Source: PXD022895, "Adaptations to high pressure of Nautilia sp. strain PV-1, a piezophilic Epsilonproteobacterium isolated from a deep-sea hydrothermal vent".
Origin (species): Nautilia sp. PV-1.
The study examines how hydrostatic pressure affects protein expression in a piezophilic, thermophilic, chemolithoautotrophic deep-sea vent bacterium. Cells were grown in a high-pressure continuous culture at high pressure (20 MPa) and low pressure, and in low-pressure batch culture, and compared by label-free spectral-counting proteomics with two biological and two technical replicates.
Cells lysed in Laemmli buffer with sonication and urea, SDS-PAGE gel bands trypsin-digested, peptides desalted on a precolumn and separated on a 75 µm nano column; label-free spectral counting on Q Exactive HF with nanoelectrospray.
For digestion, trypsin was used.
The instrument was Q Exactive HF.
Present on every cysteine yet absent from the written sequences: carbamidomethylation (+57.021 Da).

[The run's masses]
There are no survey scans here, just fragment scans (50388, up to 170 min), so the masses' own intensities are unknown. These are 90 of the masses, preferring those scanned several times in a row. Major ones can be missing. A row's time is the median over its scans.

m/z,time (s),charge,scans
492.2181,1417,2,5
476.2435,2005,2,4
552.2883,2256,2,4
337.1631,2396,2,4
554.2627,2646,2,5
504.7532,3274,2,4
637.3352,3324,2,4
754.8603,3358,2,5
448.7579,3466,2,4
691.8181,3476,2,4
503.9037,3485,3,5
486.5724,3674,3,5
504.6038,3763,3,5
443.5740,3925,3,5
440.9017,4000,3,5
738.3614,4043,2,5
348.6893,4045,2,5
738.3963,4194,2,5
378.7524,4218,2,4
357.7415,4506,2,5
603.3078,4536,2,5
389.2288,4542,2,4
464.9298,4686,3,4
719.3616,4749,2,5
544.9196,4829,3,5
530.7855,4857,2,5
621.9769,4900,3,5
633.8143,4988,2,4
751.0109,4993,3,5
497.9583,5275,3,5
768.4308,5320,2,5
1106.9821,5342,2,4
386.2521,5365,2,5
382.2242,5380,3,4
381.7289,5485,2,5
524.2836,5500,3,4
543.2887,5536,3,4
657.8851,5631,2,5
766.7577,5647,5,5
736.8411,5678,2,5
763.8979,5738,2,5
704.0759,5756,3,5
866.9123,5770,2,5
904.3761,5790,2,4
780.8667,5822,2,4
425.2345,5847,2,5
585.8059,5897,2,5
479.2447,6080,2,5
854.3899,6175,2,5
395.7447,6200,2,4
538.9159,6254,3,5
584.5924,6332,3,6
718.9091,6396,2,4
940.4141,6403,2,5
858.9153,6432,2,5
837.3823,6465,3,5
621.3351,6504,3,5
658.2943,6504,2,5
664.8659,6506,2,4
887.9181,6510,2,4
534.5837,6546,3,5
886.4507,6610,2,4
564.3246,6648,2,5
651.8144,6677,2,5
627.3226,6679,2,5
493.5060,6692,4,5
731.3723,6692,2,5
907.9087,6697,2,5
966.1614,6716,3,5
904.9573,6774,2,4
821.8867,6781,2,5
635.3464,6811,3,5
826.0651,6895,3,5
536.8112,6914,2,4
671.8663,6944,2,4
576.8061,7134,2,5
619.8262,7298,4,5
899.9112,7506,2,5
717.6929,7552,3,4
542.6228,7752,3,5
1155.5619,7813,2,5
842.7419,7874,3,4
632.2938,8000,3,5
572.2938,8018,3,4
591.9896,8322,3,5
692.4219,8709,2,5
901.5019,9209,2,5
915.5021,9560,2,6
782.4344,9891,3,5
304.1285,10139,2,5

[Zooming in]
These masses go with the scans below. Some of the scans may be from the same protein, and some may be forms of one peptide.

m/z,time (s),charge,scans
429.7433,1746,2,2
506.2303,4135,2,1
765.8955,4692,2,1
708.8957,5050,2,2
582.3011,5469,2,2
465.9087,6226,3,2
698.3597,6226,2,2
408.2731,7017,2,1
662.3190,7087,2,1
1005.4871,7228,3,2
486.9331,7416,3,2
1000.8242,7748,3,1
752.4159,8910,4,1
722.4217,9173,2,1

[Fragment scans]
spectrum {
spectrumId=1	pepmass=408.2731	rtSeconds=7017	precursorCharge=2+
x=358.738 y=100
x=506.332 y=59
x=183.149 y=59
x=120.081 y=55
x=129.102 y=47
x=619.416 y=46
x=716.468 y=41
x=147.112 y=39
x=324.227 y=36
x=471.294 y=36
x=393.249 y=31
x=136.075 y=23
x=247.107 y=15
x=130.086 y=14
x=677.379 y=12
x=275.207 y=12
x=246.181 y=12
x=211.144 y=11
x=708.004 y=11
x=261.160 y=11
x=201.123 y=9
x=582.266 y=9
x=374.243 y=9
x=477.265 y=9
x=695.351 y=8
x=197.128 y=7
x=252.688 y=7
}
Top hit: VPILFVK
Confidence: 0.98
Source protein: TrkA-C (NAMH_0480, B9L8E0, Nautilia profundicola)
Peak labels:
ion	m/z
imm(F)	120.081
y1-18	129.102
y1-17	130.086
y1	147.112
PI-28 internal	183.149
b2	197.128
PI internal	211.144
y2	246.181
LF internal	261.160
PIL internal	324.227
y6^2+	358.738
ILF internal	374.243
y3	393.249
PILF internal	471.294
y4	506.332
y5	619.416
y6	716.468

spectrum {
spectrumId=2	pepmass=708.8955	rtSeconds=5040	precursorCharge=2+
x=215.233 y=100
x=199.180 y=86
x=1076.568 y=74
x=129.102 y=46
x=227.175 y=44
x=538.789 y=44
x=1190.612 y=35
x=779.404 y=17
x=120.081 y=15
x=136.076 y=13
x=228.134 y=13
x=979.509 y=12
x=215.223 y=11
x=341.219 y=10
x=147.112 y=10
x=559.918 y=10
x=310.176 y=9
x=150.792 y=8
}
Top hit: IINPSINNQIYK
Confidence: 0.99
Source protein: TrkA-C (NAMH_0480, B9L8E0, Nautilia profundicola)
Peak labels:
ion	m/z
y1-18	129.102
imm(Y)	136.076
y1	147.112
a2	199.180
b2	227.175
IN internal	228.134
y2	310.176
b3	341.219
y9^2+	538.789
y6	779.404
y8	979.509
y9	1076.568
y10	1190.612

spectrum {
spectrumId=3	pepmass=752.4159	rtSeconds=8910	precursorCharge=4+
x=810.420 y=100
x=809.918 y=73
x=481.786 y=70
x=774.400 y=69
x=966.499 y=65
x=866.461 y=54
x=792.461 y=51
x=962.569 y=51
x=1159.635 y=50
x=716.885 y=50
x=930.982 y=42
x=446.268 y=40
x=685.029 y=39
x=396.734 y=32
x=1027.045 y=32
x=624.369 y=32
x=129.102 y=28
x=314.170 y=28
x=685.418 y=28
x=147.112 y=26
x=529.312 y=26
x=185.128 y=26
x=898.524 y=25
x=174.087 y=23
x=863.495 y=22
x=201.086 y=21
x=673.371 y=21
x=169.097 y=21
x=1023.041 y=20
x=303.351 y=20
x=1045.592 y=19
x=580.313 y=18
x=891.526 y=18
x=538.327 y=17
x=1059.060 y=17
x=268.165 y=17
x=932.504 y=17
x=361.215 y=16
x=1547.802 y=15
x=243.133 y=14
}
Top hit: VLKDPAPAVALAELADSSVNFNVRPWVK
Confidence: 0.99
Source protein: MscS Mechanosensitive ion channel (NAMH_0060, B9L795, Nautilia profundicola)
Peak labels:
ion	m/z
y1-18	129.102
y1	147.112
PA internal	169.097
AL internal	185.128
AE internal	201.086
EL internal	243.133
b5-18^2+	268.165
LAE internal	314.170
b7^2+	361.215
b8^2+	396.734
b9^2+	446.268
b10^2+	481.786
y4	529.312
b11^2+	538.327
b6	624.369
y11^2+	673.371
y5	685.418
y12^2+	716.885
y13^2+	774.400
b8	792.461
y14^2+	809.918
y14^2+ 13C	810.420
y15^2+	866.461
b9	891.526
y7	898.524
y16^2+	930.982
b10	962.569
y17^2+	966.499
y18^2+	1023.041
y8	1045.592
y9	1159.635
y13	1547.802

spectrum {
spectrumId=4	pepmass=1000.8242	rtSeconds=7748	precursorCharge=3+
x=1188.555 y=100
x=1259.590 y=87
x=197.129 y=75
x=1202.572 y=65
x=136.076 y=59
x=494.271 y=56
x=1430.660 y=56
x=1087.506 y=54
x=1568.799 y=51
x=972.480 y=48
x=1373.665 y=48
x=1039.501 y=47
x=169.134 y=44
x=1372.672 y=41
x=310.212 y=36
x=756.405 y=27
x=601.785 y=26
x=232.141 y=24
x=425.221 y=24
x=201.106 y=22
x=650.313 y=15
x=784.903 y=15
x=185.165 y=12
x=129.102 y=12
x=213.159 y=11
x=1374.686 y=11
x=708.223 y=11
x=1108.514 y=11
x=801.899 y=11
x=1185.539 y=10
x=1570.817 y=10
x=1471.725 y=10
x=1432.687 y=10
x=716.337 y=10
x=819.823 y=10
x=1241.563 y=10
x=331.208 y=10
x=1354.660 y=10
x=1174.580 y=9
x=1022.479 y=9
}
Top hit: VVDNPEKNEYPMPIIATDTDYVYVGR with an M+2 precursor
Confidence: 0.90
Source protein: Aspartate-semialdehyde dehydrogenase (asd, B9L8X2, Nautilia profundicola)
Peak labels:
ion	m/z
imm(Y)	136.076
y2	232.141
y3	331.208
y4	494.271
y6	756.405
y8	972.480
y9	1087.506
b10	1188.555
y11	1259.590
y12-18	1354.660
y12	1372.672
y12 13C	1373.665

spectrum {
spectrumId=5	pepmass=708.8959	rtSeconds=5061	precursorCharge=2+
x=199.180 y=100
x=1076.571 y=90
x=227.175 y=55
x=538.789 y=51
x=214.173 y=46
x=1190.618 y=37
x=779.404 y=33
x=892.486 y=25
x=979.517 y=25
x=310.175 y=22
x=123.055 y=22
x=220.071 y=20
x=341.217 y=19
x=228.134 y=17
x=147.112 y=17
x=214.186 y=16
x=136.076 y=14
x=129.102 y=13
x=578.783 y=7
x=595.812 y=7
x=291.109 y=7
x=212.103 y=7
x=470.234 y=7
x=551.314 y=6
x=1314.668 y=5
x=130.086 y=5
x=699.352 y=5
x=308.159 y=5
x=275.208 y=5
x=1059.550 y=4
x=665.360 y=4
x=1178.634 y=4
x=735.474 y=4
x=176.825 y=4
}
The same precursor as scan 2 and at about the same time. The peaks in common include scan 2's b3, y1, y2, y6, y8, y9, y9^2+ and y10.
Top hit: IINPSINNQIYK
Confidence: 0.99
Source protein: TrkA-C (NAMH_0480, B9L8E0, Nautilia profundicola)
Peak labels:
ion	m/z
y1-18	129.102
y1-17	130.086
imm(Y)	136.076
y1	147.112
a2	199.180
NP internal	212.103
b2	227.175
IN internal	228.134
y2	310.175
b3	341.217
INNQ internal	470.234
y9^2+	538.789
y4	551.314
y10^2+	595.812
y5	665.360
y6	779.404
y7	892.486
y8	979.517
y9-17	1059.550
y9	1076.571
y10	1190.618

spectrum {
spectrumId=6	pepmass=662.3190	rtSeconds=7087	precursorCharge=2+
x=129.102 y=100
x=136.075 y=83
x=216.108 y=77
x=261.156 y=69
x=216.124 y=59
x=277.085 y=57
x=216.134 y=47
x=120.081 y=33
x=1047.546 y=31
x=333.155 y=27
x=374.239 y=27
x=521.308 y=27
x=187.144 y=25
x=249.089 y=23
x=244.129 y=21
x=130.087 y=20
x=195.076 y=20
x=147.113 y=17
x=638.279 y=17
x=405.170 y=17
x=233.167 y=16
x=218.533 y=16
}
Top hit: M[+15.9949]EYSYLFLNK
Confidence: 0.95
Source protein: TrkA-C (NAMH_0480, B9L8E0, Nautilia profundicola)
Peak labels:
ion	m/z
imm(F)	120.081
y1-18	129.102
y1-17	130.087
imm(Y)	136.075
y1	147.113
y2-17	244.129
a2	249.089
y2	261.156
b2	277.085
y3	374.239
y4	521.308
y8	1047.546

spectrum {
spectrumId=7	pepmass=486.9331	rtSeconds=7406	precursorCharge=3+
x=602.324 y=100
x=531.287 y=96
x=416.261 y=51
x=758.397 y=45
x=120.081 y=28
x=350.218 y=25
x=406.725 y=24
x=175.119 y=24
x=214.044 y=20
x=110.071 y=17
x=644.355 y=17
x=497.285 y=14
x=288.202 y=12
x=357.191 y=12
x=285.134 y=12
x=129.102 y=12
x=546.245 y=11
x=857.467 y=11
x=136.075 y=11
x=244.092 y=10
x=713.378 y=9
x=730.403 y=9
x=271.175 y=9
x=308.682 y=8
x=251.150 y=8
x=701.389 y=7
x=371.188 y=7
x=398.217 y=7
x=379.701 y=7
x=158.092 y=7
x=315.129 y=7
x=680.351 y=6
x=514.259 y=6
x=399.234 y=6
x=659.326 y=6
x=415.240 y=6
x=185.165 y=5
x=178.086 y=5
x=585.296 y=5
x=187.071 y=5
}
Top hit: VLHFFNVADQIR
Confidence: 0.99
Source protein: Aspartate-semialdehyde dehydrogenase (asd, B9L8X2, Nautilia profundicola)
Peak labels:
ion	m/z
imm(H)	110.071
imm(F)	120.081
y1-17	158.092
y1	175.119
a2	185.165
AD internal	187.071
DQ internal	244.092
LH internal	251.150
y2-17	271.175
HF internal	285.134
y2	288.202
ADQ internal	315.129
b3	350.218
b6-17^2+	371.188
b6^2+	379.701
LHF internal	398.217
y3-17	399.234
y3	416.261
b4	497.285
y4-17	514.259
y4	531.287
HFFN internal	546.245
y5-17	585.296
y5	602.324
b5	644.355
y6	701.389
a6	730.403
b6	758.397
b7	857.467

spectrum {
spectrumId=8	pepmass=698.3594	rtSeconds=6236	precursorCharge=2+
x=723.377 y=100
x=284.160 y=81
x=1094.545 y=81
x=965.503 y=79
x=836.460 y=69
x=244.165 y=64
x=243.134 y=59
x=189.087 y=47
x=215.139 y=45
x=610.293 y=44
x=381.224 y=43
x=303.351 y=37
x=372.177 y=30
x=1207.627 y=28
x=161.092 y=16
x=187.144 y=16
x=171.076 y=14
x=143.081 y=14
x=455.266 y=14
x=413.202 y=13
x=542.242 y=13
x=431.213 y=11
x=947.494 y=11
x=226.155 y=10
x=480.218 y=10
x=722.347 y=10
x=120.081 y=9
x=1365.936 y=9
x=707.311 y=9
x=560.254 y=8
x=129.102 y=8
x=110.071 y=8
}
Top hit: STLEEILNN[+0.9840]HPK
Confidence: 0.80
Close rivals: STLEEILN[+0.9840]NHPK - 0.15
These differ only in where the modification sits.
Source protein: MscS Mechanosensitive ion channel (NAMH_0060, B9L795, Nautilia profundicola)
Peak labels for the first candidate:
ion	m/z
imm(H)	110.071
y1-18	129.102
a2	161.092
b2-18	171.076
TL-28 internal	187.144
b2	189.087
TL internal	215.139
y2-18	226.155
LE internal	243.134
y2	244.165
b3-18	284.160
LEE internal	372.177
y3	381.224
b4-18	413.202
b4	431.213
LNN[+0.9840]H internal	480.218
b5-18	542.242
b5	560.254
y5	610.293
y6	723.377
y7	836.460
y8-18	947.494
y8	965.503
y9	1094.545
y10	1207.627

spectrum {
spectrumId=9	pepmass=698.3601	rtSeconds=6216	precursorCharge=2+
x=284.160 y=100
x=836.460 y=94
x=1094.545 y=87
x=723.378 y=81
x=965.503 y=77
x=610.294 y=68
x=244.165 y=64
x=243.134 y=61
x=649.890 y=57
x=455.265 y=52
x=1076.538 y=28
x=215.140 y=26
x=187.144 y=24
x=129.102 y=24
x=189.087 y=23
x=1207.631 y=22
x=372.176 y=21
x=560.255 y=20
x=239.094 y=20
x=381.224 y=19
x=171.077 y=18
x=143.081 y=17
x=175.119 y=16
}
Top hit: STLEEILNN[+0.9840]HPK
Confidence: 0.65
Close rivals: STLEEILN[+0.9840]NHPK - 0.35
These differ only in where the modification sits.
Source protein: MscS Mechanosensitive ion channel (NAMH_0060, B9L795, Nautilia profundicola)
Peak labels for the first candidate:
ion	m/z
y1-18	129.102
b2-18	171.077
TL-28 internal	187.144
b2	189.087
TL internal	215.140
LE internal	243.134
y2	244.165
b3-18	284.160
LEE internal	372.176
y3	381.224
b5	560.255
y5	610.294
y6	723.378
y7	836.460
y8	965.503
y9-18	1076.538
y9	1094.545
y10	1207.631

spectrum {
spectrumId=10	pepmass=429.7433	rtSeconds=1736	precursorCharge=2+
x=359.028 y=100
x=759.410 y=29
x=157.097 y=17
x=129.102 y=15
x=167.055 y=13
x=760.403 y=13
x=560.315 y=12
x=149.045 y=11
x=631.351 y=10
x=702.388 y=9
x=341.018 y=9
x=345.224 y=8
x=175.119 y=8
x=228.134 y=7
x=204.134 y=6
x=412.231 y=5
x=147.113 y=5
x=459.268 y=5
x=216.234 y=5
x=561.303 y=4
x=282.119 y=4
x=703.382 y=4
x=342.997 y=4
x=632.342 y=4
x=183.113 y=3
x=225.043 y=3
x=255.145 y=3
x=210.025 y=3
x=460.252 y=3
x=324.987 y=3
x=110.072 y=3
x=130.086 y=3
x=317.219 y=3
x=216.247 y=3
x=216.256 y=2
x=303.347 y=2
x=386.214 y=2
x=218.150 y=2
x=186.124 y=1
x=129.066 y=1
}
Top hit: VGAATNAVR
Confidence: 0.99
Source protein: Aspartate-semialdehyde dehydrogenase (asd, B9L8X2, Nautilia profundicola)
Peak labels:
ion	m/z
a2	129.102
b2	157.097
y1	175.119
b3	228.134
y3	345.224
y4	459.268
y5	560.315
y6	631.351
y7	702.388
y8	759.410

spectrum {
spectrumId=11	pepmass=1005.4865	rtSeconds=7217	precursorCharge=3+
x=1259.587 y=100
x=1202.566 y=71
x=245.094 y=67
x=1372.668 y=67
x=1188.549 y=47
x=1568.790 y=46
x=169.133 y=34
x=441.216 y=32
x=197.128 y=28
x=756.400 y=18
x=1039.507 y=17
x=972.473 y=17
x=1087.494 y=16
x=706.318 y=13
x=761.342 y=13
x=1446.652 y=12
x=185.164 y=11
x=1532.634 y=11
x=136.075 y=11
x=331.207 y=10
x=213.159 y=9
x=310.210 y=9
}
Top hit: VVDNPEKNEYPM[+15.9949]PIIATDTDYVYVGR
Confidence: 0.90
Source protein: Aspartate-semialdehyde dehydrogenase (asd, B9L8X2, Nautilia profundicola)
Peak labels:
ion	m/z
imm(Y)	136.075
PM[+15.9949] internal	245.094
y3	331.207
y6	756.400
PEKNEY internal	761.342
y8	972.473
y9	1087.494
b10	1188.549
y11	1259.587
y12	1372.668

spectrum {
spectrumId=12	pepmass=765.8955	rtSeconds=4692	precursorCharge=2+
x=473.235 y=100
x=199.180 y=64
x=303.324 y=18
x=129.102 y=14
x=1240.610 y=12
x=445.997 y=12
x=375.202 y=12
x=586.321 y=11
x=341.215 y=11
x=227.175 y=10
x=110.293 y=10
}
Top hit: LINENTM[+15.9949]ILPNDK
Confidence: 0.90
Source protein: TrkA-C (NAMH_0480, B9L8E0, Nautilia profundicola)
Peak labels:
ion	m/z
y1-18	129.102
a2	199.180
b2	227.175
b3	341.215
y4	473.235
y5	586.321
y11-64	1240.610

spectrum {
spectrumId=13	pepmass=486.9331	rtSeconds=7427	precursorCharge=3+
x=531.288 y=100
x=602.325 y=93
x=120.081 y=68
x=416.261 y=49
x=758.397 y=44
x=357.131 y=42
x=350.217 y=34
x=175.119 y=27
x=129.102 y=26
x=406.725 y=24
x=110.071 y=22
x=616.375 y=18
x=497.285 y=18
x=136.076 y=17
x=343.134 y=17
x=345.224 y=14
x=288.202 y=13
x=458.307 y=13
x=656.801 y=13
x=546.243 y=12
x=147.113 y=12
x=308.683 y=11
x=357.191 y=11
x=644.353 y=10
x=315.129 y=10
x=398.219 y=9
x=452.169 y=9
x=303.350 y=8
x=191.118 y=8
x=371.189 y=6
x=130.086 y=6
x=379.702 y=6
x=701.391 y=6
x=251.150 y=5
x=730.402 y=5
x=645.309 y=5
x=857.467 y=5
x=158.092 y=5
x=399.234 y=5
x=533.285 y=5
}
The same precursor as scan 7 and at about the same time. Recurring here: that scan's b6^2+, b7, y1, y2, y3, y4, y5 and y6.
Top hit: VLHFFNVADQIR
Confidence: 0.99
Source protein: Aspartate-semialdehyde dehydrogenase (asd, B9L8X2, Nautilia profundicola)
Peak labels:
ion	m/z
imm(H)	110.071
imm(F)	120.081
y1-17	158.092
y1	175.119
LH internal	251.150
y2	288.202
ADQ internal	315.129
b3	350.217
b6-17^2+	371.189
b6^2+	379.702
LHF internal	398.219
y3-17	399.234
y3	416.261
b4	497.285
y4	531.288
HFFN internal	546.243
y5	602.325
b5	644.353
y6	701.391
a6	730.402
b6	758.397
b7	857.467

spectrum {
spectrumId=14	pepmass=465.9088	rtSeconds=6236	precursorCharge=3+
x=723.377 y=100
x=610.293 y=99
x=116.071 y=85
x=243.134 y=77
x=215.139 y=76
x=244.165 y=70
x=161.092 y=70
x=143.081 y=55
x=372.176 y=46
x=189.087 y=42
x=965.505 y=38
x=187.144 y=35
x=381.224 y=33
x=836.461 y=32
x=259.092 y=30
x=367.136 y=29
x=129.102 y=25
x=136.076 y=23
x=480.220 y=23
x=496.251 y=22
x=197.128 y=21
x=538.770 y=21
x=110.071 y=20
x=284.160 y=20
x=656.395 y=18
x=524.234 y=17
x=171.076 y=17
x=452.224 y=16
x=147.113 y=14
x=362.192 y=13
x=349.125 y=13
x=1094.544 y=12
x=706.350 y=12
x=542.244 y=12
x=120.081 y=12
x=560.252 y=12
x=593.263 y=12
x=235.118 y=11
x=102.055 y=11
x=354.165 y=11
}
Top hit: STLEEILNN[+0.9840]HPK
Confidence: 0.98
Source protein: MscS Mechanosensitive ion channel (NAMH_0060, B9L795, Nautilia profundicola)
Peak labels:
ion	m/z
imm(E)	102.055
imm(H)	110.071
y1-18	129.102
y1	147.113
a2	161.092
b2-18	171.076
TL-28 internal	187.144
b2	189.087
TL-18 internal	197.128
TL internal	215.139
HP internal	235.118
LE internal	243.134
y2	244.165
EE internal	259.092
b3-18	284.160
LEE-18 internal	354.165
y6^2+	362.192
NN[+0.9840]H internal	367.136
LEE internal	372.176
y3	381.224
LNN[+0.9840]H internal	480.220
y4	496.251
y9-18^2+	538.770
b5-18	542.244
b5	560.252
y5-17	593.263
y5	610.293
y6-17	706.350
y6	723.377
y7	836.461
y8	965.505
y9	1094.544

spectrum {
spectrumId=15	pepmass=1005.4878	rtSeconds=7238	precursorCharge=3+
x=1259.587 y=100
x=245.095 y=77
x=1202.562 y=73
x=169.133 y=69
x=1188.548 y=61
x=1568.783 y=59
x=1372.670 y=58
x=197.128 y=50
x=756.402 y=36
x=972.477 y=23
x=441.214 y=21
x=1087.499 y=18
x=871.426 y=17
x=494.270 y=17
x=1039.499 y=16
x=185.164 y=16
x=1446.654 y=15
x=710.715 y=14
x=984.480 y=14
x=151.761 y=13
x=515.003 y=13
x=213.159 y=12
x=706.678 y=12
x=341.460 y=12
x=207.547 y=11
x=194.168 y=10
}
Same precursor as scan 11 and at about the same time. Shared peaks include that scan's b10, y6, y8, y9, y11 and y12.
Top hit: VVDNPEKNEYPM[+15.9949]PIIATDTDYVYVGR
Confidence: 0.90
Source protein: Aspartate-semialdehyde dehydrogenase (asd, B9L8X2, Nautilia profundicola)
Peak labels:
ion	m/z
PM[+15.9949] internal	245.095
y4	494.270
y6	756.402
y7	871.426
y8	972.477
y9	1087.499
b10	1188.548
y11	1259.587
y12	1372.670

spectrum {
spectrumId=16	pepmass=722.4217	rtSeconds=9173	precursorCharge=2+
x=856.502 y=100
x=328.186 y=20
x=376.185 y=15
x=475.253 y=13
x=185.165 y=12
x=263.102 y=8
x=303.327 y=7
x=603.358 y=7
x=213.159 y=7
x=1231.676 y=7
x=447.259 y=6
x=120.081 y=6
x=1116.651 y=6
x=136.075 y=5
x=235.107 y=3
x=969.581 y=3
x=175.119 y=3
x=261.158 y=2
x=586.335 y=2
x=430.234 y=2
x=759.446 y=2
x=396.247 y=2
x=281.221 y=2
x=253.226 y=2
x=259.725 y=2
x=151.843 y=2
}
Top hit: VIDFLPGVPLFAR
Confidence: 0.99
Source protein: TrkA-C (NAMH_0480, B9L8E0, Nautilia profundicola)
Peak labels:
ion	m/z
imm(F)	120.081
y1	175.119
a2	185.165
b2	213.159
DF-28 internal	235.107
FL internal	261.158
DF internal	263.102
b3	328.186
IDF internal	376.185
a4	447.259
b4	475.253
y5-17	586.335
y5	603.358
y7	759.446
y8	856.502
y9	969.581
y10	1116.651
y11	1231.676

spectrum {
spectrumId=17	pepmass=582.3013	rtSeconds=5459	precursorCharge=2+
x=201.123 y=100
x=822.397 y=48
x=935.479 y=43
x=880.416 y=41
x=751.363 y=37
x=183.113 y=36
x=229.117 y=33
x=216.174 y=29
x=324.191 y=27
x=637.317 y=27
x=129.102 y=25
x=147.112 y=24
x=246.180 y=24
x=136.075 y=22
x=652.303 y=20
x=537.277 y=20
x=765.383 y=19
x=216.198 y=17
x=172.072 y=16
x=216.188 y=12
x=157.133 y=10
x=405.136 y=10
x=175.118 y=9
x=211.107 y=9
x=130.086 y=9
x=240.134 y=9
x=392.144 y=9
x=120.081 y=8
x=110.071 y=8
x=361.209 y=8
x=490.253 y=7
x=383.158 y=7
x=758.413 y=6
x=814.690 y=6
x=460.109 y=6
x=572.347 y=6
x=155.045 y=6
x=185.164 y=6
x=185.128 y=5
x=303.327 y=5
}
Top hit: EVLANFEDVK
Confidence: 0.99
Source protein: Aspartate-semialdehyde dehydrogenase (asd, B9L8X2, Nautilia profundicola)
Peak labels:
ion	m/z
imm(F)	120.081
y1-18	129.102
y1-17	130.086
y1	147.112
LA-28 internal	157.133
LA internal	185.128
a2	201.123
b2-18	211.107
b2	229.117
y2	246.180
b3-18	324.191
y3	361.209
FED internal	392.144
y4	490.253
y5	637.317
y6	751.363
y7	822.397
y8	935.479

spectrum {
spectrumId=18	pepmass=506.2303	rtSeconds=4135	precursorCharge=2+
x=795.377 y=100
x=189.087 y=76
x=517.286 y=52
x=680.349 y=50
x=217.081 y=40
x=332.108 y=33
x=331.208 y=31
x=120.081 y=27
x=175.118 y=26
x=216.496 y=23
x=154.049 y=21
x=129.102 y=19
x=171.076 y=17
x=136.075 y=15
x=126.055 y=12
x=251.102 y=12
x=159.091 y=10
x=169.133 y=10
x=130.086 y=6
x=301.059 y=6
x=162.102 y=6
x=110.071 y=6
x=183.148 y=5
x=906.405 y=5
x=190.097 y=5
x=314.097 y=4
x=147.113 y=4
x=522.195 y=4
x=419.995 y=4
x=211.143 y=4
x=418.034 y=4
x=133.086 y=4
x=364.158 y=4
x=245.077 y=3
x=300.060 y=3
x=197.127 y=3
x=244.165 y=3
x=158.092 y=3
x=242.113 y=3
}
Top hit: SEDYWGVR
Confidence: 0.99
Source protein: MscS Mechanosensitive ion channel (NAMH_0060, B9L795, Nautilia profundicola)
Peak labels:
ion	m/z
imm(Y)	136.075
y1-17	158.092
imm(W)	159.091
y1	175.118
a2	189.087
b2	217.081
ED internal	245.077
b3-18	314.097
y3	331.208
b3	332.108
y4	517.286
DYWG internal	522.195
y5	680.349
y6	795.377
y7-18	906.405

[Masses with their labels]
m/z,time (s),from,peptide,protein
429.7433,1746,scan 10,VGAATNAVR,asd
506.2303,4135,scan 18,SEDYWGVR,MscS Mechanosensitive ion channel (B9L795)
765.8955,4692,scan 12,LINENTM[+15.9949]ILPNDK,TrkA-C (B9L8E0)
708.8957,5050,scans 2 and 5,IINPSINNQIYK,TrkA-C (B9L8E0)
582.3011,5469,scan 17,EVLANFEDVK,asd
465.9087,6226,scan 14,STLEEILNN[+0.9840]HPK,MscS Mechanosensitive ion channel (B9L795)
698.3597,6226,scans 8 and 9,STLEEILNN[+0.9840]HPK (site uncertain),MscS Mechanosensitive ion channel (B9L795)
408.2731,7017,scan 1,VPILFVK,TrkA-C (B9L8E0)
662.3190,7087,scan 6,M[+15.9949]EYSYLFLNK,TrkA-C (B9L8E0)
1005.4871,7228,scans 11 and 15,VVDNPEKNEYPM[+15.9949]PIIATDTDYVYVGR,asd
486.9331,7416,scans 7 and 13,VLHFFNVADQIR,asd
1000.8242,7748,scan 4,VVDNPEKNEYPMPIIATDTDYVYVGR with an M+2 precursor,asd
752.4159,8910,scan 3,VLKDPAPAVALAELADSSVNFNVRPWVK,MscS Mechanosensitive ion channel (B9L795)
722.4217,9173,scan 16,VIDFLPGVPLFAR,TrkA-C (B9L8E0)

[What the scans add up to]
- Scans 1, 2, 5, 6, 12 and 16: 5 peptides of TrkA-C (NAMH_0480, B9L8E0, Nautilia profundicola). These scans cover residues 95-101, 127-139, 185-197, 266-277 and 444-453 of its 462 residues.
- Scans 3, 8, 9, 14 and 18: 3 peptides of MscS Mechanosensitive ion channel (NAMH_0060, B9L795, Nautilia profundicola). These scans cover residues 187-234 of its 266 residues.
- Scans 4, 7, 10, 11, 13, 15 and 17: 4 peptides of Aspartate-semialdehyde dehydrogenase (asd, B9L8X2, Nautilia profundicola). These scans cover residues 266-301 and 311-331 of its 343 residues.